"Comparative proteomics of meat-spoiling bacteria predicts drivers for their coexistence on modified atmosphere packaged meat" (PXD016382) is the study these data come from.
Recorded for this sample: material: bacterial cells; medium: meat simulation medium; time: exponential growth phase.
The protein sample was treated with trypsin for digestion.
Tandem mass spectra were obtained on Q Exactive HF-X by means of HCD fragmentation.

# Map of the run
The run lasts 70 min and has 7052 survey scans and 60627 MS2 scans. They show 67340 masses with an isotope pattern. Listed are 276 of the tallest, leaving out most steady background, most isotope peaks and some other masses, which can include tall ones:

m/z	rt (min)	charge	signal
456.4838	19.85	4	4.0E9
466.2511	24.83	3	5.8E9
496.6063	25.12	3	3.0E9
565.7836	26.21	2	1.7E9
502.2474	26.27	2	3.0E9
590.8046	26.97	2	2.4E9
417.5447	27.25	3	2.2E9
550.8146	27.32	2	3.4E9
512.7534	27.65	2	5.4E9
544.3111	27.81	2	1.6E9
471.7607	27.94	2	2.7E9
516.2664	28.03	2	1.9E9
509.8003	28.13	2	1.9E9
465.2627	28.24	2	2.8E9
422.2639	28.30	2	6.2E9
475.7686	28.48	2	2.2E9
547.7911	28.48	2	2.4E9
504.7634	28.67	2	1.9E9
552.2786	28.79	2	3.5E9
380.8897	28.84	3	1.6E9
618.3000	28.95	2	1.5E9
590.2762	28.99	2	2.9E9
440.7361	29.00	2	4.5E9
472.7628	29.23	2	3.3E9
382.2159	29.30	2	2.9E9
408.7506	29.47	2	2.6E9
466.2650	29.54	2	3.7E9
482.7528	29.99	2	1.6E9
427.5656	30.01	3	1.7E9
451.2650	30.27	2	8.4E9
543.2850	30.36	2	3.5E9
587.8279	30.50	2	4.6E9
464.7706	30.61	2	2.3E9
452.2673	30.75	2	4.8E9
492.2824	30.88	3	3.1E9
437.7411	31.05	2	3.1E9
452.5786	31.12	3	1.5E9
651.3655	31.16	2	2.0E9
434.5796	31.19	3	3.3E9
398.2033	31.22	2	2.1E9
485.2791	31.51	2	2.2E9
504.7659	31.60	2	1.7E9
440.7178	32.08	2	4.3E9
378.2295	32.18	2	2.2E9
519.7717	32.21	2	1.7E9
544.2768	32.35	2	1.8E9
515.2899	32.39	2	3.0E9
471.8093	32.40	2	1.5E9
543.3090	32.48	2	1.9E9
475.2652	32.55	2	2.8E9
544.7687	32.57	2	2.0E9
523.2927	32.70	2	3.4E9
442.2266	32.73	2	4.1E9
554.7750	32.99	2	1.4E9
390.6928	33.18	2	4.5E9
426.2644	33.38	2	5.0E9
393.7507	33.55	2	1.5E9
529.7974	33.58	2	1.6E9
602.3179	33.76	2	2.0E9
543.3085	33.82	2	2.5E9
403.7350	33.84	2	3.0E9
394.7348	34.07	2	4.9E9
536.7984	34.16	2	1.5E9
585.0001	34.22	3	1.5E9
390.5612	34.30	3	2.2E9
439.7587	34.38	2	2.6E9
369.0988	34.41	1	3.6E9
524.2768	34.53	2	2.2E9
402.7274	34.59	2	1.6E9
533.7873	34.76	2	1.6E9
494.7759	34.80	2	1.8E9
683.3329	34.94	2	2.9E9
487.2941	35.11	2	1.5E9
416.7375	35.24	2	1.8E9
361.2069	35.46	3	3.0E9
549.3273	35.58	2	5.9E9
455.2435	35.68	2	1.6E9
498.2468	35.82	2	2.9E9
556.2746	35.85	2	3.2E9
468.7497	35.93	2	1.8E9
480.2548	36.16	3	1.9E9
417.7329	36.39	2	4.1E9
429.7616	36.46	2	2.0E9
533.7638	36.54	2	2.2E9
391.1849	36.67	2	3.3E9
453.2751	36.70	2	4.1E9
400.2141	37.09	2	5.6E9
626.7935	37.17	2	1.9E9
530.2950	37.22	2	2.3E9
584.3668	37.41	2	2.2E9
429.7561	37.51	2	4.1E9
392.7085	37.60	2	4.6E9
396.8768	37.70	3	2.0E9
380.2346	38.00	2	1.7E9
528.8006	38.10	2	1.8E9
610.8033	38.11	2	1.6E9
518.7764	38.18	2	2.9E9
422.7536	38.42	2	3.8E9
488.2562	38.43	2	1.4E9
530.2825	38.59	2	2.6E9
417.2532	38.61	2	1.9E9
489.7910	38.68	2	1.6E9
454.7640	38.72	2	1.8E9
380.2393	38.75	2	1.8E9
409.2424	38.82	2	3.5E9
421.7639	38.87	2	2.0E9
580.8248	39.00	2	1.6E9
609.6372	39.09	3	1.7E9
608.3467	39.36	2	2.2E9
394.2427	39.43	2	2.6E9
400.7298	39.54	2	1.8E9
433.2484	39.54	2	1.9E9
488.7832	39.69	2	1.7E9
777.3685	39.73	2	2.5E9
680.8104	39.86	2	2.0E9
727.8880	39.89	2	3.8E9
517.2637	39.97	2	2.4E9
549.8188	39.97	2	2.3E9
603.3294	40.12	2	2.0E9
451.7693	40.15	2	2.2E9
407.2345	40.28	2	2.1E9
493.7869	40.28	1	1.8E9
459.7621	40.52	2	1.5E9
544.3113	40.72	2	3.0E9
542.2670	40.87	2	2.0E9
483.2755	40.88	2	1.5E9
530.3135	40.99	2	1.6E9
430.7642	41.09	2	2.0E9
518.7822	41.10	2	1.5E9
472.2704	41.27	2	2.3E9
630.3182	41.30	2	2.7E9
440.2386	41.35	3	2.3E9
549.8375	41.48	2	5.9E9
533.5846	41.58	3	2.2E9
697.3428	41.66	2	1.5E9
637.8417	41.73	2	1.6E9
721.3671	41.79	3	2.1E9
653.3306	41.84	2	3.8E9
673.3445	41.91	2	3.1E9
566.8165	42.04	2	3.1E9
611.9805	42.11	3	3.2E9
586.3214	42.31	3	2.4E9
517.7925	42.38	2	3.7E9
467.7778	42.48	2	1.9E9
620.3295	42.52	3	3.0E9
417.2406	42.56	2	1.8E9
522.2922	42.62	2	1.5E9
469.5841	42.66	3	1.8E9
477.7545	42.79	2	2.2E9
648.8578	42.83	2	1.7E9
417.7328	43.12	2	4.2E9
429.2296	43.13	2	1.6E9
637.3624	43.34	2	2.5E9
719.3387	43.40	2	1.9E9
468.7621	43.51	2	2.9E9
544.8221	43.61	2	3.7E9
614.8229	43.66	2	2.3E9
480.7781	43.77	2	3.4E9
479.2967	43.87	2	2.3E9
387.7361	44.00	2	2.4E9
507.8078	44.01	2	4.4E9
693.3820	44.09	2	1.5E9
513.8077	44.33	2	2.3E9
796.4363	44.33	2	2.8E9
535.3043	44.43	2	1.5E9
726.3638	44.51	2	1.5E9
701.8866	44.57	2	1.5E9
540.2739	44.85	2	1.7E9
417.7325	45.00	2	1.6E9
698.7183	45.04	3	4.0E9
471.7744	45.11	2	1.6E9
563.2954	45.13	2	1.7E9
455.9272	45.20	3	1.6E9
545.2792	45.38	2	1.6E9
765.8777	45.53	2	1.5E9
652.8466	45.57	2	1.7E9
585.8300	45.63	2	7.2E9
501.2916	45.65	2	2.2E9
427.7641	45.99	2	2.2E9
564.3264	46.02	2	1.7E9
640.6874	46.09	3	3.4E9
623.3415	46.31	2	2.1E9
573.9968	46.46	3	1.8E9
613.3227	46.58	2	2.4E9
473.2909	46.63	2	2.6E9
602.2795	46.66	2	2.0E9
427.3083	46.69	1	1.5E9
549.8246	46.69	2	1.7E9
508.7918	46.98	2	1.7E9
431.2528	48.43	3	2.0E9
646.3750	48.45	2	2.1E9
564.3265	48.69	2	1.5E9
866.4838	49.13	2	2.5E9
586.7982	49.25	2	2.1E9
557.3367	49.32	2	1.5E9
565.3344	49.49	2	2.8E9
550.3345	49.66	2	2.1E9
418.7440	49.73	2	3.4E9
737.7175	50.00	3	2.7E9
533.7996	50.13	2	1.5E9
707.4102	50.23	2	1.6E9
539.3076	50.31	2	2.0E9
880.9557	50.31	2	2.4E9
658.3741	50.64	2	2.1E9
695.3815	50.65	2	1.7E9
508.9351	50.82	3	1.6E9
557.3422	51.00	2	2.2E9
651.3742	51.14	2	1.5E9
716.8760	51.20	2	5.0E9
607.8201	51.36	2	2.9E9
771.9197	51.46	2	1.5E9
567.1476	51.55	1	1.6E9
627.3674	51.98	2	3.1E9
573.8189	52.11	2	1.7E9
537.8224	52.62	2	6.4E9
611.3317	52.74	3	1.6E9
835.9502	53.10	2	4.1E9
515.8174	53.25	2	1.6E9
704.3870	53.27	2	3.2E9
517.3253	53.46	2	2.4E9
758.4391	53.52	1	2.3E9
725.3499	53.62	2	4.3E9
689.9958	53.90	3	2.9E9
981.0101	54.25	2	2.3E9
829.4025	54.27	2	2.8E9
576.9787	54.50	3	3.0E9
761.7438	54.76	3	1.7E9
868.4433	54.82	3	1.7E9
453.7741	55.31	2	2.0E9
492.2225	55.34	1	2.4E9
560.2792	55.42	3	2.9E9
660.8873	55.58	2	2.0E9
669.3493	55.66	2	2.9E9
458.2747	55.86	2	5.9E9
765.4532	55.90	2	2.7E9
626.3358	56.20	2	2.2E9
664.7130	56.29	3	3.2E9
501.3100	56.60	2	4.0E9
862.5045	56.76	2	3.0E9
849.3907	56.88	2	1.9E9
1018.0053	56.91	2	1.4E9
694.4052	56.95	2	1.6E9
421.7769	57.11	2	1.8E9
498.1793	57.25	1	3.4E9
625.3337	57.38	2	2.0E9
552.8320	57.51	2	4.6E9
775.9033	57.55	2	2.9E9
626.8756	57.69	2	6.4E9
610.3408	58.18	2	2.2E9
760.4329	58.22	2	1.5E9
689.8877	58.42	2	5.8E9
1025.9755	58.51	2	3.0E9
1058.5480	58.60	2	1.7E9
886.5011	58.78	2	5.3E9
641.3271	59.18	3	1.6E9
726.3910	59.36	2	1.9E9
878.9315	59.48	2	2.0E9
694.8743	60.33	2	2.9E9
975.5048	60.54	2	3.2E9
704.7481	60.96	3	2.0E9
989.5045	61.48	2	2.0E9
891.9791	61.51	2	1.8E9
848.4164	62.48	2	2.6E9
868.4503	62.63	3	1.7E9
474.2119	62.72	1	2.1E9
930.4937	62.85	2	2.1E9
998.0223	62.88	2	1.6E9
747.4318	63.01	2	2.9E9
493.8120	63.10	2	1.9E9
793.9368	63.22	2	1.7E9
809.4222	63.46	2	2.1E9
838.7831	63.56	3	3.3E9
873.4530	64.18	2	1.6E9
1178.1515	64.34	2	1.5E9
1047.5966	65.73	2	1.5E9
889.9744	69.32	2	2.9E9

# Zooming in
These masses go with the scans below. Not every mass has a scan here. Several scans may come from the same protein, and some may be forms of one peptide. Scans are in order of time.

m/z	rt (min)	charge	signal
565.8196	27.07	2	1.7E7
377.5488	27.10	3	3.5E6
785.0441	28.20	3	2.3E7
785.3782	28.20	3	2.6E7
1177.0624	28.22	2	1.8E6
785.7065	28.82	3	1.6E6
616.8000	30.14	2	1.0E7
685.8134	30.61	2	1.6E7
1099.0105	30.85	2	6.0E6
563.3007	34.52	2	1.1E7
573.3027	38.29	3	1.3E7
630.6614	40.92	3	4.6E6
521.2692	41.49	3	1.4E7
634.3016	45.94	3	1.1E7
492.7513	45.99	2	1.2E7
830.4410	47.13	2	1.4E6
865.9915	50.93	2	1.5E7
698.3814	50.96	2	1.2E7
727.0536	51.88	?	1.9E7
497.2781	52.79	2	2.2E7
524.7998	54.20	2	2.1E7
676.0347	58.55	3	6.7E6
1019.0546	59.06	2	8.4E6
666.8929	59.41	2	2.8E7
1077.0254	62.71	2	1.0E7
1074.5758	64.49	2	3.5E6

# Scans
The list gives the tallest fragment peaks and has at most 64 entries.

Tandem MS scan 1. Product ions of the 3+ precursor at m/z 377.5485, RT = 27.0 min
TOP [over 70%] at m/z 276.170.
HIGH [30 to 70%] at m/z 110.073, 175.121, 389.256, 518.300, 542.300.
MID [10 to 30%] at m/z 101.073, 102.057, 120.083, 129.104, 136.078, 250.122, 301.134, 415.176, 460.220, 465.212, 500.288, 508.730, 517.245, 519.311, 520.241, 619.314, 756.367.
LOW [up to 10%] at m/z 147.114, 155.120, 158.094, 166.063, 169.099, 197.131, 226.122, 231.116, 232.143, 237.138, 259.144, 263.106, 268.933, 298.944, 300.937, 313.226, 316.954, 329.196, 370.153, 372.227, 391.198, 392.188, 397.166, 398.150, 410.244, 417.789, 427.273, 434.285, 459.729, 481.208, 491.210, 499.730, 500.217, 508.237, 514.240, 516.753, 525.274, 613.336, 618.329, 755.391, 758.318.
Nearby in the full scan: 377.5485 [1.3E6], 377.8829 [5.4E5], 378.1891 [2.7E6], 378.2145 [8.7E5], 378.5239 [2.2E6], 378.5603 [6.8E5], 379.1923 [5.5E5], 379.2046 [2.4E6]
Suggested sequence: KIANDAEITR, firm, 99%
Peak labels: 276.170 [y2], 518.300 [y4], 389.256 [y3], 542.300 [b5], 175.121 [y1], 102.057 [immonium E], 500.288 [y4-H2O], 259.144 [y2-NH3], 525.274 [b5-NH3], 372.227 [y3-NH3], 427.273 [b4], 158.094 [y1-NH3], 410.244 [b4-NH3], 613.336 [b6], 313.226 [b3]

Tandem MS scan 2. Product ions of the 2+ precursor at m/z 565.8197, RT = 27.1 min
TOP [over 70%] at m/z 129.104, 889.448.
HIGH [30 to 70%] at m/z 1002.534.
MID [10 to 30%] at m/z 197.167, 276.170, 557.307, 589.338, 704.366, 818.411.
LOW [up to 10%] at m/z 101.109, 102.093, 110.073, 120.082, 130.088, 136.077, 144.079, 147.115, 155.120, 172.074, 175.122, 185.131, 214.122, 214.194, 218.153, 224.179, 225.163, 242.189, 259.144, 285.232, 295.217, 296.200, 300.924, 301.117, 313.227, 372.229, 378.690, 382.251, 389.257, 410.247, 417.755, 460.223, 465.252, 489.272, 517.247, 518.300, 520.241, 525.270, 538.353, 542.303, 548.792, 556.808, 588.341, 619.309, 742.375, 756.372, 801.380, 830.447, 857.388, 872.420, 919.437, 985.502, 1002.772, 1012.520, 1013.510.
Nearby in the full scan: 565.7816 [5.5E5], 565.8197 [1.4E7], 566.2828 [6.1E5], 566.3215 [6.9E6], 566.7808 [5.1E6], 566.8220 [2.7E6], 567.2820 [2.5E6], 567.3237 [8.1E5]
The same neutral mass as scan 1, in a different charge state and at about the same time. The peaks in common include that scan's b3, b5, y1, y2, y3 and y4.
Suggested sequence: KIANDAEITR, firm, 99%
Peak labels: 889.448 [y8], 1002.534 [y9], 589.338 [y5], 818.411 [y7], 557.307 [p-NH3^2+], 276.170 [y2], 704.366 [y6], 242.189 [b2], 175.122 [y1], 389.257 [y3], 101.109 [a1], 224.179 [b2-H2O], 225.163 [b2-NH3], 313.227 [b3], 518.300 [y4], 872.420 [y8-NH3], 542.303 [b5], 214.194 [a2], 742.375 [b7], 556.808 [p-H2O^2+], 372.229 [y3-NH3], 259.144 [y2-NH3], 801.380 [y7-NH3], 285.232 [a3], 295.217 [b3-H2O], 525.270 [b5-NH3], 410.247 [b4-NH3], 296.200 [b3-NH3], 185.131 [int. IA], 985.502 [y9-NH3]
Likely interfering peptide: NGENQVGDVAK [z=2] - 147.115 [y1], 172.074 [b2], 218.153 [y2], 301.117 [b3], 489.272 [y5], 588.341 [y6], 830.447 [y8]

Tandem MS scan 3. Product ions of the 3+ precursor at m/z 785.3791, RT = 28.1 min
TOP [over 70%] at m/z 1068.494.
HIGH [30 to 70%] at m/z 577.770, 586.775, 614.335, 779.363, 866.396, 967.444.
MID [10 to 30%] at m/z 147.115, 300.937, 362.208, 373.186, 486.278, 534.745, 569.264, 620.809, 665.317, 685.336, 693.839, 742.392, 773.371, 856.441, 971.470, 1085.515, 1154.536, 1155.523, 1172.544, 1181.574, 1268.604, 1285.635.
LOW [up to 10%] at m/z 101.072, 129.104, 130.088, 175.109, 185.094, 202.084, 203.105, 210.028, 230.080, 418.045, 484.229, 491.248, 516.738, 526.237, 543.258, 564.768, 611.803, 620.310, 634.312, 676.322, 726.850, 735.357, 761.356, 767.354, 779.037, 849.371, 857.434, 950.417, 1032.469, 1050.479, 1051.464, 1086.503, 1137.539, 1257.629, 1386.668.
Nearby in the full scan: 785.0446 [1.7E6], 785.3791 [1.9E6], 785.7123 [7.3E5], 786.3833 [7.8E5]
Suggested sequence: RTDLQQNDNSLTTSNSSESQK with an M+1 precursor, firm, 99%
Peak labels: 1068.494 [y10], 586.775 [b10^2+], 967.444 [y9], 866.396 [y8], 577.770 [b10-H2O^2+], 614.335 [b5], 779.363 [y7], 1172.544 [b10], 742.392 [b6], 486.278 [b4], 362.208 [y3], 971.470 [b8], 665.317 [y6], 1285.635 [b11], 1154.536 [b10-H2O], 373.186 [b3], 1181.574 [y11], 856.441 [b7], 1085.515 [b9], 1268.604 [y12], 685.336 [b12-NH3^2+], 1155.523 [b10-NH3], 693.839 [b12^2+], 147.115 [y1], 534.745 [y10^2+], 202.084 [int. NS], 129.104 [y1-H2O], 1051.464 [y10-NH3], 779.037 [p-H2O^3+], 185.094 [int. TT-H2O], 950.417 [y9-NH3], 849.371 [y8-NH3], 101.072 [immonium Q], 230.080 [int. ND], 1050.479 [y10-H2O], 491.248 [y4], 203.105 [int. TT], 1386.668 [b12], 634.312 [b11-H2O^2+], 735.357 [b13-H2O^2+], 526.237 [y10-NH3^2+], 761.356 [y7-H2O], 130.088 [y1-NH3], 484.229 [y9^2+], 543.258 [b9^2+], 1257.629 [a11], 175.109 [int. TT-CO]

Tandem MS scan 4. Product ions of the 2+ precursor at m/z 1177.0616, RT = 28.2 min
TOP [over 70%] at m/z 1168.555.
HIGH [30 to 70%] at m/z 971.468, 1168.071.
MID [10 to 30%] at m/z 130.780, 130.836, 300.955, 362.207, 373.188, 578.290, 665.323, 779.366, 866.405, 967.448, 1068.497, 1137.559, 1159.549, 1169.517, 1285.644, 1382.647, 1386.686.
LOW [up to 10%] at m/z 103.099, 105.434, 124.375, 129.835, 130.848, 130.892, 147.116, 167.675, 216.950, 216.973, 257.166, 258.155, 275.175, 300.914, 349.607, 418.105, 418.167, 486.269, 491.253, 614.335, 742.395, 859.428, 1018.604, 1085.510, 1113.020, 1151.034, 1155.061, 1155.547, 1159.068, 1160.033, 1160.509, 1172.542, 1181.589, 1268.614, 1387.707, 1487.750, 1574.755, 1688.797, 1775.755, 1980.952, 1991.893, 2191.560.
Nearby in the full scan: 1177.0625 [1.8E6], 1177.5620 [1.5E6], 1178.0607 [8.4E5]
Suggested sequence: RTDLQQNDNSLTTSNSSESQK, firm, 99%
Peak labels: 1168.555 [p-NH3^2+], 1168.071 [p-H2O^2+], 971.468 [b8], 373.188 [b3], 362.207 [y3], 1382.647 [y13], 1285.644 [b11], 1068.497 [y10], 1386.686 [b12], 967.448 [y9], 779.366 [y7], 866.405 [y8], 578.290 [y5], 665.323 [y6], 614.335 [b5], 491.253 [y4], 742.395 [b6], 1085.510 [b9], 1181.589 [y11], 1688.797 [b15], 486.269 [b4], 1574.755 [b14], 1268.614 [y12], 1487.750 [b13], 275.175 [y2], 1991.893 [b18], 147.116 [y1], 257.166 [y2-H2O], 258.155 [b2], 1172.542 [b10], 1980.952 [y18]

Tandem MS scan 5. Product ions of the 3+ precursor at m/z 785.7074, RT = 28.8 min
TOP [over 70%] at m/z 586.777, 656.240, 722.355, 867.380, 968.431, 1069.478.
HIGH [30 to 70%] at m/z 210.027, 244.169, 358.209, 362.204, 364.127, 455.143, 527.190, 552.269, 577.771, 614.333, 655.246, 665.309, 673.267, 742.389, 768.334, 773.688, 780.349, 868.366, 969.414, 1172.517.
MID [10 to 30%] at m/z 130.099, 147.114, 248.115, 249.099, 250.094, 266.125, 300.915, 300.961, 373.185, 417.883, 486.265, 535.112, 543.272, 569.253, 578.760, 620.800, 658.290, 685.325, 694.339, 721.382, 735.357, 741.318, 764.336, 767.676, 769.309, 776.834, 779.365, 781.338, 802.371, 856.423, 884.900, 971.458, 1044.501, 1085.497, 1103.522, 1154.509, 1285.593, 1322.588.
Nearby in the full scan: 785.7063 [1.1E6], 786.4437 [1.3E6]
Suggested sequence: RTDLQQNDNSLTTSN[Deamidated]SSESQK with an M+1 precursor, good, 90%
Peak labels: 1069.478 [y10], 867.380 [y8], 968.431 [y9], 586.777 [b10^2+], 780.349 [y7], 577.771 [b10-H2O^2+], 614.333 [b5], 742.389 [b6], 665.309 [y6], 1172.517 [b10], 362.204 [y3], 486.265 [b4], 685.325 [b12-NH3^2+], 1285.593 [b11], 147.114 [y1], 971.458 [b8], 1154.509 [b10-H2O], 741.318 [y14-NH3^2+], 779.365 [p-H2O^3+], 373.185 [b3], 856.423 [b7], 735.357 [b13-H2O^2+], 1085.497 [b9]

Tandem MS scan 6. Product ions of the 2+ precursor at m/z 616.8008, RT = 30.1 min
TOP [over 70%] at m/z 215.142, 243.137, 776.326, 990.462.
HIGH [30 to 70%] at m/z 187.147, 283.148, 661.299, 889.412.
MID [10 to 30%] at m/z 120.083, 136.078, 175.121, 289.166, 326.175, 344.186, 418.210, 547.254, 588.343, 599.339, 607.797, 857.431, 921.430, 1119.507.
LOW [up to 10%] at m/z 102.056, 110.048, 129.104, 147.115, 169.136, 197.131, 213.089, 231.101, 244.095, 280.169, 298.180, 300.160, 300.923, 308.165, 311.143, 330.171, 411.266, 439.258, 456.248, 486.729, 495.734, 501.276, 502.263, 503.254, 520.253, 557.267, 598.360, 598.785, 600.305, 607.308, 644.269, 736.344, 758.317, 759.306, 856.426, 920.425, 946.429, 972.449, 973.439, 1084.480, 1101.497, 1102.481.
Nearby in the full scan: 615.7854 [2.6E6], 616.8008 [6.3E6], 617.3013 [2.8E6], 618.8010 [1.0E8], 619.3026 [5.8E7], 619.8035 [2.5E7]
Suggested sequence: LETIDNEENR, firm, 99%
Peak labels: 776.326 [y6], 990.462 [y8], 215.142 [a2], 243.137 [b2], 661.299 [y5], 889.412 [y7], 344.186 [b3], 326.175 [b3-H2O], 175.121 [y1], 289.166 [y2], 418.210 [y3], 1119.507 [y9], 607.797 [p-H2O^2+], 547.254 [y4], 102.056 [immonium E], 759.306 [y6-NH3], 1101.497 [y9-H2O], 973.439 [y8-NH3], 972.449 [y8-H2O], 231.101 [int. ET], 330.171 [int. TID], 213.089 [int. ET-H2O], 1102.481 [y9-NH3], 439.258 [b4-H2O], 244.095 [int. NE], 644.269 [y5-NH3], 486.729 [y8-H2O^2+], 495.734 [y8^2+], 758.317 [y6-H2O]

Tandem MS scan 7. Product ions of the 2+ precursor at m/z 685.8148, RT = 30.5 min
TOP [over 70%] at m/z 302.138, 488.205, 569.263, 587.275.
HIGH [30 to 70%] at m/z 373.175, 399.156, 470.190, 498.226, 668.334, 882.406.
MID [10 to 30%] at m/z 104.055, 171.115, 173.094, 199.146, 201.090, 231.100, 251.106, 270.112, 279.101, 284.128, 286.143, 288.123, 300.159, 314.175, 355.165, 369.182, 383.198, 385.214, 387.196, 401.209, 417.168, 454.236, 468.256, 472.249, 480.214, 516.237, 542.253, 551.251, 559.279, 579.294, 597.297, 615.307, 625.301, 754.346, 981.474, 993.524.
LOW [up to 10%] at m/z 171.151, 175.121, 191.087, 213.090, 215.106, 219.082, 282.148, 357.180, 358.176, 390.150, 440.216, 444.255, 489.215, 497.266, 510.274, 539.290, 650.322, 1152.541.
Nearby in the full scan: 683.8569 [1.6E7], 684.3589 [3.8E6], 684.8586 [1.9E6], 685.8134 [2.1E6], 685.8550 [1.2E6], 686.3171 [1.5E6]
Suggested sequence: MSGNVQEDTYAR, good, 90%
Peak labels: 882.406 [y7], 754.346 [y6], 625.301 [y5], 981.474 [y8], 104.055 [immonium M], 510.274 [y4], 191.087 [a2], 219.082 [b2], 390.150 [b4], 1152.541 [y10], 175.121 [y1], 489.215 [b5]

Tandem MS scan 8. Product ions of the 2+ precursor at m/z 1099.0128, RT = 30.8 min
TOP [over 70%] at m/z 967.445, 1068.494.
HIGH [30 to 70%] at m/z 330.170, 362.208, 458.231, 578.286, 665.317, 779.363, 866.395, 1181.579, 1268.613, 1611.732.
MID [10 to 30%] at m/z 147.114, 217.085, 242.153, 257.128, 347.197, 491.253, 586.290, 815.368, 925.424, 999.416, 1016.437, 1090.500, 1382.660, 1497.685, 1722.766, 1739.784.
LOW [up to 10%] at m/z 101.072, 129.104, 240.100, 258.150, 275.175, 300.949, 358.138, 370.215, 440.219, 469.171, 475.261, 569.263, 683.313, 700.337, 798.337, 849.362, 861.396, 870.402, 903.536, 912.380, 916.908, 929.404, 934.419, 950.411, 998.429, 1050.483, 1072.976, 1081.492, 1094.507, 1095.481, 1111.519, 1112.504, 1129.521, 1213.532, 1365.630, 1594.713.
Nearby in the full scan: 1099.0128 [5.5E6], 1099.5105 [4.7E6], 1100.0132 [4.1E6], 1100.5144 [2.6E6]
Compared with scan 4, this peptide measures about 156.10 Da lighter. Recurring here: scan 4's y6, y7, y8, y9, y10, y11, y12 and y13. Moved by the same mass: scan 4's b3 to 217.085 (b2 here), b4 to 330.170 (b3 here), b5 to 458.231 (b4 here), b6 to 586.290 (b5 here), b8 to 815.368 (b7 here).
Suggested sequence: TDLQQNDNSLTTSNSSESQK, firm, 99%
Peak labels: 1068.494 [y10], 967.445 [y9], 866.395 [y8], 362.208 [y3], 1268.613 [y12], 665.317 [y6], 779.363 [y7], 458.231 [b4], 1181.579 [y11], 1611.732 [y15], 330.170 [b3], 578.286 [y5], 242.153 [int. LQ], 586.290 [b5], 217.085 [b2], 1382.660 [y13], 1497.685 [y14], 491.253 [y4], 147.114 [y1], 1739.784 [y16], 257.128 [int. QQ], 925.424 [y17-H2O^2+], 1016.437 [b9], 1722.766 [y16-NH3], 1090.500 [p-NH3^2+], 815.368 [b7], 999.416 [b9-NH3], 440.219 [b4-H2O], 275.175 [y2], 101.072 [immonium Q], 370.215 [int. LQQ], 1594.713 [y15-NH3], 258.150 [y2-NH3], 700.337 [b6], 861.396 [y16-H2O^2+], 798.337 [b7-NH3], 129.104 [y1-H2O], 1112.504 [b10-NH3], 912.380 [b8-NH3], 569.263 [b5-NH3], 1050.483 [y10-H2O], 1129.521 [b10], 929.404 [b8], 1111.519 [b10-H2O], 950.411 [y9-NH3], 870.402 [y16^2+], 683.313 [y13-NH3^2+], 998.429 [b9-H2O], 849.362 [y8-NH3], 358.138 [int. QND], 1365.630 [y13-NH3]

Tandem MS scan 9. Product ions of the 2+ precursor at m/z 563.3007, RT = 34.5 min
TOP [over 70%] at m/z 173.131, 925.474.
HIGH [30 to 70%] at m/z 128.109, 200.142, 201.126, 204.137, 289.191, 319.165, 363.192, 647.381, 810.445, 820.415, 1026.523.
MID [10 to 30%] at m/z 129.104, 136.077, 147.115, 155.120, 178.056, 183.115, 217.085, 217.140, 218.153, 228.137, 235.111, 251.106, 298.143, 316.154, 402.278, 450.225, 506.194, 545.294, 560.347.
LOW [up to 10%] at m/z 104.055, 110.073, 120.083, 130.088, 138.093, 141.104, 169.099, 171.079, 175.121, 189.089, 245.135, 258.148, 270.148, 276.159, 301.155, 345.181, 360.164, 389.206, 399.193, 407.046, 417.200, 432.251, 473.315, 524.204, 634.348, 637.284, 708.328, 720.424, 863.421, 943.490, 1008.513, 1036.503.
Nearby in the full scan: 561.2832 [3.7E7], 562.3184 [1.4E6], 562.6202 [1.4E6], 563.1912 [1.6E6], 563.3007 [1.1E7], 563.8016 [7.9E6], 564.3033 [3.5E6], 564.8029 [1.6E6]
Suggested sequence: VTDYSSAIAAK, firm, 99%
Peak labels: 173.131 [a2], 925.474 [y9], 200.142 [y2-H2O], 201.126 [b2], 647.381 [y7], 810.445 [y8], 1026.523 [y10], 289.191 [y3], 147.115 [y1], 129.104 [y1-H2O], 136.077 [immonium Y], 183.115 [b2-H2O], 560.347 [y6], 298.143 [b3-H2O], 217.085 [int. TD], 316.154 [b3], 251.106 [int. YS], 402.278 [y4], 218.153 [y2], 189.089 [int. TD-CO], 130.088 [y1-NH3], 473.315 [y5], 1008.513 [y10-H2O]

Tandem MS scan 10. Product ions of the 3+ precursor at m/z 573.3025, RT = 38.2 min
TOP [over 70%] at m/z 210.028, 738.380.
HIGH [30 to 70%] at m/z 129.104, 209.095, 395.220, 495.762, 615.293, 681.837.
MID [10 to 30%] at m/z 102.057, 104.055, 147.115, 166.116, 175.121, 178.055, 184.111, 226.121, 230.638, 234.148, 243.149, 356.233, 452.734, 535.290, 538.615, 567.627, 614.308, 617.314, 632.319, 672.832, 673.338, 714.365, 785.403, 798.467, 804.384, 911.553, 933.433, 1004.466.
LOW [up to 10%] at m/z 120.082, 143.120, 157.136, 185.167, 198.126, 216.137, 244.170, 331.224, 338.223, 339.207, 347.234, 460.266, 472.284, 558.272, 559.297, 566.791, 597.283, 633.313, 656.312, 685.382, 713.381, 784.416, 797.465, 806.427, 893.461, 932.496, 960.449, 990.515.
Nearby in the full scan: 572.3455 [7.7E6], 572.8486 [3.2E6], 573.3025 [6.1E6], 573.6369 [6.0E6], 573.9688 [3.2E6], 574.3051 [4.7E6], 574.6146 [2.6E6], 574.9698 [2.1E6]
Suggested sequence: NKLETIDDITDERR, firm, 99%
Peak labels: 738.380 [y12^2+], 681.837 [y11^2+], 395.220 [y6^2+], 226.121 [b2-NH3], 617.314 [y10^2+], 452.734 [y7^2+], 673.338 [y11-H2O^2+ isotope], 175.121 [y1], 567.627 [p-NH3^3+], 672.832 [y11-H2O^2+], 243.149 [b2], 356.233 [b3], 230.638 [y3^2+], 102.057 [immonium E], 166.116 [y2^2+], 535.290 [y13^3+], 460.266 [y3], 331.224 [y2], 566.791 [y9^2+], 339.207 [b3-NH3], 338.223 [b3-H2O], 472.284 [int. KLET], 558.272 [y4-NH3]

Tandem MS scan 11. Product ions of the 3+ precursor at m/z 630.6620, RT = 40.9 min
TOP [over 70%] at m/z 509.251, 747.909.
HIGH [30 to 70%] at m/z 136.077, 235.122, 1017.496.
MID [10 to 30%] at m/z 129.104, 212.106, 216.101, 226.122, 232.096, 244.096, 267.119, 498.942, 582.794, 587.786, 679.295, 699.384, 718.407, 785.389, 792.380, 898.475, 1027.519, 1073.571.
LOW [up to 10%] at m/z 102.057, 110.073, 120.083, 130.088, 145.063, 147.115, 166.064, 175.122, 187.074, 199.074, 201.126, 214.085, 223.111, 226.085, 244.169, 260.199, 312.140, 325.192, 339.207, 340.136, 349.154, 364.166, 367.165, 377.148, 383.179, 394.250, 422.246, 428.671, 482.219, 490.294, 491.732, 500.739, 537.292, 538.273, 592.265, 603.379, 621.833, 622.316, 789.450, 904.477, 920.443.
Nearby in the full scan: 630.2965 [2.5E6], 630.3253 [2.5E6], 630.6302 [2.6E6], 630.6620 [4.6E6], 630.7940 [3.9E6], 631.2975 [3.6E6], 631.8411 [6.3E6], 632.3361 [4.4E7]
Suggested sequence: SGSYPPNIPSAGDELTKR with an M+1 precursor, good, 90%
Peak labels: 747.909 [y14^2+], 136.077 [immonium Y], 1073.571 [y10], 216.101 [int. SAG], 232.096 [b3], 244.096 [int. AGD], 699.384 [y13^2+], 537.292 [y10^2+], 175.122 [y1], 422.246 [int. PPNI], 145.063 [b2], 214.085 [b3-H2O], 102.057 [immonium E], 377.148 [b4-H2O], 325.192 [int. PNI]

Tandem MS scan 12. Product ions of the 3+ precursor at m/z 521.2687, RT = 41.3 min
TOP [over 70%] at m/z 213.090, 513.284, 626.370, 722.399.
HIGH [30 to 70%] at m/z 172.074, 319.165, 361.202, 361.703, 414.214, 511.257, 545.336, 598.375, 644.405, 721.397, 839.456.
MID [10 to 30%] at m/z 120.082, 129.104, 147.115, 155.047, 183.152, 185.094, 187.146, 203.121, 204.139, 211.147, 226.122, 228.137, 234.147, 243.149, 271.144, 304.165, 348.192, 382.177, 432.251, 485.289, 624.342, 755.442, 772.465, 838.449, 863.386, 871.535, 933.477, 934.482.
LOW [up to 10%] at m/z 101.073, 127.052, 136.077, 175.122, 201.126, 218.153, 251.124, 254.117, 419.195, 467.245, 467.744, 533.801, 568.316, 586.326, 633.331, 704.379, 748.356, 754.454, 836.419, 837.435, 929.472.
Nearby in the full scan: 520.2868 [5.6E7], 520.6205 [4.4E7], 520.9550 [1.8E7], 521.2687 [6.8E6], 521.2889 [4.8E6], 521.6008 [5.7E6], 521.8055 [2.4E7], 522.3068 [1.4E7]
Relative to scan 10, the neutral mass is about 156.10 Da lighter. Shared peaks include that scan's b2 and y1. Moved by the same mass: scan 10's y3 to 304.165 (y2 here).
Suggested sequence: NKLETIDDITDER, good, 90%
Peak labels: 304.165 [y2], 226.122 [b2-NH3], 243.149 [b2], 863.386 [y7], 748.356 [y6], 586.326 [b5], 929.472 [b8], 633.331 [y5], 175.122 [y1], 568.316 [b5-H2O], 419.195 [y3]
Likely interfering peptide: RQEVLPDPIYNSK [z=3] - 147.115 [y1], 234.147 [y2], 348.192 [y3], 414.214 [b3], 511.257 [y4], 513.284 [b4], 624.342 [y5], 626.370 [b5], 721.397 [y6], 838.449 [b7], 933.477 [y8]

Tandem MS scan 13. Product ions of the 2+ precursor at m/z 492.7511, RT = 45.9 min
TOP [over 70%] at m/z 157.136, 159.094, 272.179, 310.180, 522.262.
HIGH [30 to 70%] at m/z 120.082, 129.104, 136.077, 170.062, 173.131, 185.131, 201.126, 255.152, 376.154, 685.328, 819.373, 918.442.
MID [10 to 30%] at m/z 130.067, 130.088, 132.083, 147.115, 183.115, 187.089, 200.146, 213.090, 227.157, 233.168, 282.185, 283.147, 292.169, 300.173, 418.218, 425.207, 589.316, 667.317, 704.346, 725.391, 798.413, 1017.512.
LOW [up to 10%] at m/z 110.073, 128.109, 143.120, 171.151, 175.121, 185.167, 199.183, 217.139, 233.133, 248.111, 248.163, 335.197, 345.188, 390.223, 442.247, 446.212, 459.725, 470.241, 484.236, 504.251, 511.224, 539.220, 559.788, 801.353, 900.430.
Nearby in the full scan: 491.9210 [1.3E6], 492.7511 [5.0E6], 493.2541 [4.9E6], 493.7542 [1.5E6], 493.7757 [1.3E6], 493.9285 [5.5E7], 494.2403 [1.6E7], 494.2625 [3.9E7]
Suggested sequence: WLYPDYK, firm, 99%
Peak labels: 310.180 [y2], 272.179 [a2], 522.262 [y4], 159.094 [immonium W], 685.328 [y5], 376.154 [int. YPD], 129.104 [y1-H2O], 136.077 [immonium Y], 300.173 [b2], 147.115 [y1], 798.413 [y6], 425.207 [y3], 130.088 [y1-NH3], 667.317 [y5-H2O], 292.169 [y2-H2O], 484.236 [p-NH3^2+], 504.251 [y4-H2O], 539.220 [int. YPDY]

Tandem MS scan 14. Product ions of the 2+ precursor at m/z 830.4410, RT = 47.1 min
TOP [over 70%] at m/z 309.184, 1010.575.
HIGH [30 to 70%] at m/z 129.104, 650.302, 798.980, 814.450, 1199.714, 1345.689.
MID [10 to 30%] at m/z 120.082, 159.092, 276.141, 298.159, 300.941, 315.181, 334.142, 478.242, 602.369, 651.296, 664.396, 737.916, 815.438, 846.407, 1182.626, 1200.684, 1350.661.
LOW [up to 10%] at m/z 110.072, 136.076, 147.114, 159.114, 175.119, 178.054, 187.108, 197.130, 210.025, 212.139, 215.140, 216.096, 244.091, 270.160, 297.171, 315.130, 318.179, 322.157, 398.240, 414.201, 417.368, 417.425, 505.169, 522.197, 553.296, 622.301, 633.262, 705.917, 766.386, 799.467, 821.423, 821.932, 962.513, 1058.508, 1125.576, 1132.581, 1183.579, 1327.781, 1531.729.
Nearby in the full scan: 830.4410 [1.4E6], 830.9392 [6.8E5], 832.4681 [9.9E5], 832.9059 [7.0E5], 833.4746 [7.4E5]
Suggested sequence: KWYGDPVPDVIQSR, firm, 99%
Peak labels: 1010.575 [y9], 650.302 [b5], 1345.689 [y12], 814.450 [y7], 298.159 [b2-NH3], 1182.626 [y11], 602.369 [y5], 315.181 [b2], 478.242 [b3], 159.092 [immonium W], 846.407 [b7], 175.119 [y1], 1125.576 [y10], 136.076 [immonium Y], 821.932 [p-NH3^2+], 1531.729 [y13], 821.423 [p-H2O^2+], 633.262 [b5-NH3], 1058.508 [b9], 622.301 [a5], 297.171 [b2-H2O], 766.386 [y13^2+]

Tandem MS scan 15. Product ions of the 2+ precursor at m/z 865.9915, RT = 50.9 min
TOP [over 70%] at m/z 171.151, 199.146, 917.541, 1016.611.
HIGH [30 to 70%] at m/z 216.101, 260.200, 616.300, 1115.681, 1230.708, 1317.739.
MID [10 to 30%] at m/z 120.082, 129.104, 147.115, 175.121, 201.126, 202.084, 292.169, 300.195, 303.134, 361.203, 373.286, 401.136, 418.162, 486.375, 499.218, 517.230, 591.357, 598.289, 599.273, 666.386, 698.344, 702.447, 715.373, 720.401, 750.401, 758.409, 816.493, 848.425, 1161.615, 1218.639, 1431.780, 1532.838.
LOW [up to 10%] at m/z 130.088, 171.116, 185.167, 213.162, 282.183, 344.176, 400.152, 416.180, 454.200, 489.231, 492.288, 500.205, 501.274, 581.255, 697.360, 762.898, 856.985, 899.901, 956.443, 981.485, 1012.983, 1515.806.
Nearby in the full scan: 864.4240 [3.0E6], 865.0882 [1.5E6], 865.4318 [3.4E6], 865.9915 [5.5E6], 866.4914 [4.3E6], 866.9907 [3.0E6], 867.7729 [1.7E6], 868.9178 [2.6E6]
Suggested sequence: VVTNSDVVTNSELILK, firm, 99%
Peak labels: 1016.611 [y9], 917.541 [y8], 171.151 [a2], 199.146 [b2], 216.101 [int. TN], 260.200 [y2], 1317.739 [y12], 1115.681 [y10], 1230.708 [y11], 616.300 [b6], 418.162 [int. TNSD], 816.493 [y7], 147.115 [y1], 300.195 [b3], 1532.838 [y14], 129.104 [y1-H2O], 373.286 [y3], 1431.780 [y13], 598.289 [b6-H2O], 758.409 [y14-NH3^2+], 599.273 [b6-NH3], 303.134 [int. TNS], 486.375 [y4], 698.344 [b7-NH3], 715.373 [b7], 202.084 [int. NS], 201.126 [int. VT], 702.447 [y6], 130.088 [y1-NH3], 501.274 [b5], 416.180 [int. NSDV], 282.183 [b3-H2O], 856.985 [p-H2O^2+], 1515.806 [y14-NH3], 697.360 [b7-H2O]

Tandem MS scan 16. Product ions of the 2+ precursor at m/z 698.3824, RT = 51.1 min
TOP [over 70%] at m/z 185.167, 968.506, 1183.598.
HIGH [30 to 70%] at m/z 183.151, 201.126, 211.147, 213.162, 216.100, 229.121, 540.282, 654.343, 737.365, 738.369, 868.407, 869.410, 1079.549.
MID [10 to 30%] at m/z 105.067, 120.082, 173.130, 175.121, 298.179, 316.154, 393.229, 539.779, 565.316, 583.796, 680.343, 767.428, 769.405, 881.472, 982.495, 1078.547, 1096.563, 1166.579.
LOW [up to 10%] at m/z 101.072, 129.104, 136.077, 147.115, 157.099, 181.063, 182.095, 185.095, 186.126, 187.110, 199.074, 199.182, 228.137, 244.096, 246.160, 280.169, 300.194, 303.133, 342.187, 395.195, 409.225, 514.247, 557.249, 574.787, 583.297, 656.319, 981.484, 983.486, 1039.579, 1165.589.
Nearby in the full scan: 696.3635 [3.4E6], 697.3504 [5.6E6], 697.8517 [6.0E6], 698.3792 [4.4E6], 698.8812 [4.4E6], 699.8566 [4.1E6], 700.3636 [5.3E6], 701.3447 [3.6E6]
Suggested sequence: LVSQSNINFFAR, firm, 99%
Peak labels: 185.167 [a2], 1183.598 [y10], 968.506 [y8], 213.162 [b2], 654.343 [y5], 1079.549 [y9-NH3], 216.100 [int. SQ], 881.472 [y7], 175.121 [y1], 539.779 [y9-H2O^2+], 767.428 [y6], 1166.579 [y10-NH3], 393.229 [y3], 1096.563 [y9], 583.796 [y10-NH3^2+], 1078.547 [y9-H2O], 120.082 [immonium F], 246.160 [y2], 101.072 [immonium Q], 583.297 [y10-H2O^2+], 1165.589 [y10-H2O], 300.194 [b3], 228.137 [int. NI], 303.133 [int. SQS], 187.110 [int. VS]

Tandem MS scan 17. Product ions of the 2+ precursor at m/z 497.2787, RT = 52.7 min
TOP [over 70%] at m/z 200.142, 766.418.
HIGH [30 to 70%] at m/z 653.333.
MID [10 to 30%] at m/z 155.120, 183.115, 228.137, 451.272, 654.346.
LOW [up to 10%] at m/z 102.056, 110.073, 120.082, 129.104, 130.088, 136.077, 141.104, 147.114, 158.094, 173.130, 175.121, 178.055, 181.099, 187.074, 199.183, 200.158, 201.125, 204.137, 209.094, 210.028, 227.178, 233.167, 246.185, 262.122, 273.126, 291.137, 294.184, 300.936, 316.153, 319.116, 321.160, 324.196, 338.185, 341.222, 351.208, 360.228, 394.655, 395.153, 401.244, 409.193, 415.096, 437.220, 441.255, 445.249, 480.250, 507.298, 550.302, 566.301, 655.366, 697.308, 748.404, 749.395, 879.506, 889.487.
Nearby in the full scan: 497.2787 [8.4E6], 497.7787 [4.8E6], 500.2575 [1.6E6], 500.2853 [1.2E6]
Suggested sequence: NILSDLYR, firm, 99%
Peak labels: 200.142 [a2], 766.418 [y6], 653.333 [y5], 228.137 [b2], 451.272 [y3], 183.115 [int. LS-H2O], 175.121 [y1], 566.301 [y4], 316.153 [int. LSD], 321.160 [y2-NH3], 201.125 [int. LS], 341.222 [b3], 748.404 [y6-H2O], 338.185 [y2], 199.183 [int. IL-CO], 173.130 [int. LS-CO], 749.395 [y6-NH3], 136.077 [immonium Y], 324.196 [b3-NH3], 158.094 [y1-NH3], 879.506 [y7], 227.178 [int. IL]

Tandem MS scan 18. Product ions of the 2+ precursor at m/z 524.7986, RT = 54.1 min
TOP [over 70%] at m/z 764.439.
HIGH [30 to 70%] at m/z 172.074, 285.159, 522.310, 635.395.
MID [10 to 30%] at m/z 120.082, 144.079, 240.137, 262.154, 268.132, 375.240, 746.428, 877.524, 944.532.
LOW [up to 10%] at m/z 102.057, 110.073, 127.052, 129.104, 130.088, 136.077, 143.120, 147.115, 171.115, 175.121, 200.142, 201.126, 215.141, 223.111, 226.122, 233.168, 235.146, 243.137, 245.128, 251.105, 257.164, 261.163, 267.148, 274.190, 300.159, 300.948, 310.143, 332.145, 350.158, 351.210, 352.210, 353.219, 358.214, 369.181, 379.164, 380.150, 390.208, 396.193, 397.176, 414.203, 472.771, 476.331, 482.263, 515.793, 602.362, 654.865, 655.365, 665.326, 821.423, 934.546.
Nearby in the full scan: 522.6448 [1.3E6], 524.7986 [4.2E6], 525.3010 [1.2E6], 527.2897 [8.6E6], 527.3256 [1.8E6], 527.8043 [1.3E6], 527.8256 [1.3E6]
Suggested sequence: NGLELFISR, firm, 99%
Peak labels: 764.439 [y6], 635.395 [y5], 522.310 [y4], 172.074 [b2], 285.159 [b3], 375.240 [y3], 262.154 [y2], 268.132 [b3-NH3], 144.079 [a2], 877.524 [y7], 746.428 [y6-H2O], 120.082 [immonium F], 934.546 [y8], 243.137 [int. LE], 175.121 [y1], 414.203 [b4], 143.120 [int. GL-CO], 171.115 [int. GL], 397.176 [b4-NH3], 267.148 [b3-H2O], 201.126 [int. IS], 245.128 [y2-NH3], 257.164 [a3], 102.057 [immonium E], 215.141 [int. LE-CO], 396.193 [b4-H2O], 300.159 [int. GLE], 261.163 [int. LF], 515.793 [p-H2O^2+], 390.208 [int. ELF], 233.168 [int. LF-CO], 358.214 [y3-NH3]

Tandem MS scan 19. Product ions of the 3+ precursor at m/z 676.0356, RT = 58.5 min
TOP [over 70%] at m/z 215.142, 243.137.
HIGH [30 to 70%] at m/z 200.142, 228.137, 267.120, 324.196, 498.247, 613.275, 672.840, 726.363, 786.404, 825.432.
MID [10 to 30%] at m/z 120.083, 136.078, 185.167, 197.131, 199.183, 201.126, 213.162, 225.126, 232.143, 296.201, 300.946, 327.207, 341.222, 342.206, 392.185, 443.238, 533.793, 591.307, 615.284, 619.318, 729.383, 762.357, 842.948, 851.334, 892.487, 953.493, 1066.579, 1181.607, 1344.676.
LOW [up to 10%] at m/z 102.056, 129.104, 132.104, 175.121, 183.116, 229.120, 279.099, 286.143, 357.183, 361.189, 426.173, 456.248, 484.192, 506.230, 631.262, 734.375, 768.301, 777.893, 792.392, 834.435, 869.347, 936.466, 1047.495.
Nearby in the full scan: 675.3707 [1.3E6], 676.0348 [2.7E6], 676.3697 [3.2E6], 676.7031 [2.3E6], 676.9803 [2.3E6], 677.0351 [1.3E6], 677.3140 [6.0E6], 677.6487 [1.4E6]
Suggested sequence: ELVLNIYDLQVIDHEGR, firm, 99%
Peak labels: 215.142 [a2], 243.137 [b2], 228.137 [int. LN], 672.840 [y11^2+], 726.363 [y6], 200.142 [int. LN-CO], 786.404 [y13^2+], 825.432 [y7], 498.247 [y4], 324.196 [b3-H2O], 613.275 [y5], 842.948 [y14^2+], 342.206 [b3], 729.383 [y12^2+], 1181.607 [y10], 1344.676 [y11], 327.207 [int. VLN], 185.167 [int. LV-CO], 953.493 [y8], 591.307 [y10^2+], 213.162 [int. LV], 136.078 [immonium Y], 533.793 [y9^2+], 1066.579 [y9], 232.143 [y2], 392.185 [int. IYD], 225.126 [b2-H2O], 892.487 [y15^2+], 341.222 [int. LNI], 201.126 [int. DL-CO], 777.893 [y13-NH3^2+], 361.189 [y3], 506.230 [int. NIYD], 229.120 [int. DL], 834.435 [y14-NH3^2+], 357.183 [int. DLQ], 279.099 [int. YD], 102.056 [a1], 456.248 [int. DLQV], 936.466 [y8-NH3], 175.121 [y1]

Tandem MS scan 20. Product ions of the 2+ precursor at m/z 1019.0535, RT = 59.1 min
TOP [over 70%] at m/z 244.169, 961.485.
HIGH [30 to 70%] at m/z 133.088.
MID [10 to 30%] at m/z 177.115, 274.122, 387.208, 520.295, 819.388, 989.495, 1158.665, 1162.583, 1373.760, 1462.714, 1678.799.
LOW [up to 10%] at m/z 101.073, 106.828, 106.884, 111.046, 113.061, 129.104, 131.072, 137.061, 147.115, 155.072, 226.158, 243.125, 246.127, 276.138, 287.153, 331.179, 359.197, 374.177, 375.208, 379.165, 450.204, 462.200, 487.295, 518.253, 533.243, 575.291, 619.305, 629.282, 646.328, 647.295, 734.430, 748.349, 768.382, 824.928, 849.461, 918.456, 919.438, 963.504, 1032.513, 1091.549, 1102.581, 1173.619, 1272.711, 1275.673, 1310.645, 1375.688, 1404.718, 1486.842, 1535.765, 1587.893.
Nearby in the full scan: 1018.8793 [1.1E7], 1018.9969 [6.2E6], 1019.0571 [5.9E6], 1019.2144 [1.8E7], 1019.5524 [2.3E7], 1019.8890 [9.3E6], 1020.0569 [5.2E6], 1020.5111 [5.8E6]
Suggested sequence: YSQATITNPVIDTLPFTR, firm, 99%
Peak labels: 1158.665 [y10], 1373.760 [y12], 520.295 [y4], 1272.711 [y11], 849.461 [y7], 533.243 [b5-H2O], 101.073 [immonium Q], 734.430 [y6], 1404.718 [b13], 646.328 [b6-H2O], 1486.842 [y13], 1587.893 [y14], 379.165 [b3], 450.204 [b4]
Likely interfering peptide: GFAADISSDALAVAEMNAQR [z=2] - 276.138 [b3], 462.200 [b5], 575.291 [b6], 619.305 [y5], 748.349 [y6], 819.388 [y7], 918.456 [y8], 989.495 [y9], 1102.581 [y10], 1173.619 [y11], 1375.688 [y13], 1462.714 [y14]

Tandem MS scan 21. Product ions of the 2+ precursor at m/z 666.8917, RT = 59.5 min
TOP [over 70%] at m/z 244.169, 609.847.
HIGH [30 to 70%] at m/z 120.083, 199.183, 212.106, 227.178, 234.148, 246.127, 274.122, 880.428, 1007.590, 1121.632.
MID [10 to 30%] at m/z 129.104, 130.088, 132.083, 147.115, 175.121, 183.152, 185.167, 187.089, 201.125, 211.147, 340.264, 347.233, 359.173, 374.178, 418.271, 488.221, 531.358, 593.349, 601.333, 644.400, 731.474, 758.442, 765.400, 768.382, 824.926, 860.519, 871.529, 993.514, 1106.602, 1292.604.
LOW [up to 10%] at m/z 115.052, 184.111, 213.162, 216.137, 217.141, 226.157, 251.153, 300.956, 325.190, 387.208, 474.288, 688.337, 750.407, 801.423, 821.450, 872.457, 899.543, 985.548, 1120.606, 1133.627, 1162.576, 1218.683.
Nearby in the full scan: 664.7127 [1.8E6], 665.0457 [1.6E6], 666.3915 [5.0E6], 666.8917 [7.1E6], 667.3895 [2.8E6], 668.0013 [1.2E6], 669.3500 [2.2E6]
Suggested sequence: IPNFESIIAISK with an M+1 precursor, firm, 99%
Peak labels: 609.847 [y11^2+], 234.148 [y2], 1121.632 [y10], 120.083 [immonium F], 1007.590 [y9], 129.104 [y1-H2O], 147.115 [y1], 731.474 [y7], 418.271 [y4], 860.519 [y8], 183.152 [a2], 488.221 [int. PNFE], 359.173 [int. PNF], 211.147 [b2], 347.233 [y3], 531.358 [y5], 601.333 [y11-NH3^2+], 130.088 [y1-NH3], 1218.683 [y11], 801.423 [b7], 216.137 [y2-H2O], 985.548 [b9], 688.337 [b6], 325.190 [b3]

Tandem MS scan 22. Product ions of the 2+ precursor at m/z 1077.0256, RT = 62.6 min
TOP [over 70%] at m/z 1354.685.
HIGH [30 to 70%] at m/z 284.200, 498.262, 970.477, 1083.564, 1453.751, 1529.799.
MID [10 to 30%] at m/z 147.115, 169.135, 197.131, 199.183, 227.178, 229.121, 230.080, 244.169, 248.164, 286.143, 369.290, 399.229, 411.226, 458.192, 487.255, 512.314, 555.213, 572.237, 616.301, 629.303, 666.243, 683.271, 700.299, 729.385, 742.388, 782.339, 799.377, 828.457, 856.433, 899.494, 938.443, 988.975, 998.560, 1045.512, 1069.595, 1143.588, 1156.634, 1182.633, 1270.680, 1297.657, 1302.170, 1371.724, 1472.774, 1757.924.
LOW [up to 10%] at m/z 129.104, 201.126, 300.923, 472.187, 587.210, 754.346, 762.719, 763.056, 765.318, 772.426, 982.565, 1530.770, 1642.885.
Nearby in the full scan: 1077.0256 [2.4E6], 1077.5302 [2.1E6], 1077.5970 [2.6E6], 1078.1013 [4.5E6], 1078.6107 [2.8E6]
Suggested sequence: LDNDNQVGDVINNLMSYTK, firm, 99%
Peak labels: 1354.685 [y12], 498.262 [y4], 970.477 [y8], 1453.751 [y13], 1083.564 [y9], 629.303 [y5], 683.271 [b6-NH3], 248.164 [y2], 700.299 [b6], 1182.633 [y10], 782.339 [b7-NH3], 572.237 [b5], 411.226 [y3], 458.192 [b4], 1297.657 [y11], 229.121 [b2], 856.433 [y7], 555.213 [b5-NH3], 742.388 [y6], 230.080 [int. DN], 147.115 [y1], 129.104 [y1-H2O], 472.187 [int. NDNQ], 201.126 [a2]
Likely interfering peptide: IIGIDLGTTNSAVAVLEGGEPK [z=2] - 227.178 [b2], 244.169 [y2], 284.200 [b3], 487.255 [y5], 512.314 [b5], 616.301 [y6], 729.385 [y7], 828.457 [y8], 899.494 [y9], 998.560 [b10], 1069.595 [y11], 1156.634 [b12], 1270.680 [y13], 1371.724 [y14], 1472.774 [y15], 1529.799 [y16], 1642.885 [y17], 1757.924 [y18]

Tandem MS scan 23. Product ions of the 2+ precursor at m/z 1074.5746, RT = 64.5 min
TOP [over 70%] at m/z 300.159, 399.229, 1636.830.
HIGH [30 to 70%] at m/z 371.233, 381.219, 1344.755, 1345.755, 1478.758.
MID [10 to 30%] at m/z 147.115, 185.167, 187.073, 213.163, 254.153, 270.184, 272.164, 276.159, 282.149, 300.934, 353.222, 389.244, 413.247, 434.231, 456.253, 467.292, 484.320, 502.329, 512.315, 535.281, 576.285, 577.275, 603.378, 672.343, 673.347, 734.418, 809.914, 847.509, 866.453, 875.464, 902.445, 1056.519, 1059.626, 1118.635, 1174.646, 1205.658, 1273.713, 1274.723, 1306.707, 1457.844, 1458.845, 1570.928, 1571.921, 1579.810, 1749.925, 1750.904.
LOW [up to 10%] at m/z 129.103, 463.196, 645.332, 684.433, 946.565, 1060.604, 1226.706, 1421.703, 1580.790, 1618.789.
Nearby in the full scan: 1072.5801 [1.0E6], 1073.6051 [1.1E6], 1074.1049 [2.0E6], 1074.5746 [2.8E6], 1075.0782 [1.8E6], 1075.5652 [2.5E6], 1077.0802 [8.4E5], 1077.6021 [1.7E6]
Suggested sequence: EGLVIGTGDTSGDVIMTLIEK, firm, 99%
Peak labels: 300.159 [b3], 399.229 [b4], 1636.830 [y16], 371.233 [y3-H2O], 381.219 [b4-H2O], 1478.758 [y14], 734.418 [y6], 1749.925 [y17], 187.073 [b2], 603.378 [y5], 1306.707 [y12], 875.464 [y17^2+], 389.244 [y3], 1205.658 [y11], 1579.810 [y15], 1118.635 [y10], 484.320 [y4-H2O], 512.315 [b5], 147.115 [y1], 276.159 [y2], 270.184 [int. GLV], 185.167 [int. LV-CO], 502.329 [y4], 866.453 [y17-H2O^2+], 272.164 [a3], 847.509 [y7], 809.914 [y16-H2O^2+], 282.149 [b3-H2O], 213.163 [int. LV], 129.103 [y1-H2O]
Likely interfering peptide: AYNNILIAVDGSEVSNLLIK [z=2] - 463.196 [b4], 576.285 [b5], 1174.646 [y11], 1273.713 [y12], 1344.755 [y13], 1457.844 [y14], 1570.928 [y15]

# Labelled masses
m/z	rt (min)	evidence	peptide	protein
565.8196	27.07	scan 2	KIANDAEITR	polC
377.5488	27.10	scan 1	KIANDAEITR	polC
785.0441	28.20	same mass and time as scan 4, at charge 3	RTDLQQNDNSLTTSNSSESQK	Adaptor protein MecA (A0AB35G0Q8)
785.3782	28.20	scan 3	RTDLQQNDNSLTTSNSSESQK with an M+1 precursor	Adaptor protein MecA (A0AB35G0Q8)
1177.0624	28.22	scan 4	RTDLQQNDNSLTTSNSSESQK	Adaptor protein MecA (A0AB35G0Q8)
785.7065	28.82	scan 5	RTDLQQNDNSLTTSN[Deamidated]SSESQK with an M+1 precursor	Adaptor protein MecA (A0AB35G0Q8)
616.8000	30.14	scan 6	LETIDNEENR	a variant or close relative of polC
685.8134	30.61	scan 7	MSGNVQEDTYAR	polC
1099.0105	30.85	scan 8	TDLQQNDNSLTTSNSSESQK	Adaptor protein MecA (A0AB35G0Q8)
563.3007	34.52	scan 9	VTDYSSAIAAK	polC
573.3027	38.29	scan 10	NKLETIDDITDERR	Adaptor protein MecA (A0AB35G0Q8)
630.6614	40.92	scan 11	SGSYPPNIPSAGDELTKR with an M+1 precursor	polC
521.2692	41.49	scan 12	NKLETIDDITDER	Adaptor protein MecA (A0AB35G0Q8)
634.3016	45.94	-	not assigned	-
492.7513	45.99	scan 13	WLYPDYK	polC
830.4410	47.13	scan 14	KWYGDPVPDVIQSR	polC
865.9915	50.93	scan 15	VVTNSDVVTNSELILK	Adaptor protein MecA (A0AB35G0Q8)
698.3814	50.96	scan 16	LVSQSNINFFAR	polC
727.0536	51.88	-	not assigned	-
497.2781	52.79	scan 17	NILSDLYR	Adaptor protein MecA (A0AB35G0Q8)
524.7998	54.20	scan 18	NGLELFISR	Adaptor protein MecA (A0AB35G0Q8)
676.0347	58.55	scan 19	ELVLNIYDLQVIDHEGR	polC
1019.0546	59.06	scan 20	YSQATITNPVIDTLPFTR	polC
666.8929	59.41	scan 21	IPNFESIIAISK with an M+1 precursor	Adaptor protein MecA (A0AB35G0Q8)
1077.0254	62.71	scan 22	LDNDNQVGDVINNLMSYTK	Adaptor protein MecA (A0AB35G0Q8)
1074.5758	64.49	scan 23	EGLVIGTGDTSGDVIMTLIEK	polC

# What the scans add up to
- Scans 1, 2, 6, 7, 9, 11, 13, 14, 16, 19, 20 and 23: 11 peptides of DNA polymerase III PolC-type (polC, A0AB35G065) or of its close relatives.
- Scans 3, 4, 5, 8, 10, 12, 15, 17, 18, 21 and 22: 9 peptides of Adaptor protein MecA (KII88_07235, A0AB35G0Q8). These scans cover residues 69-158 and 164-171 of its 234 residues.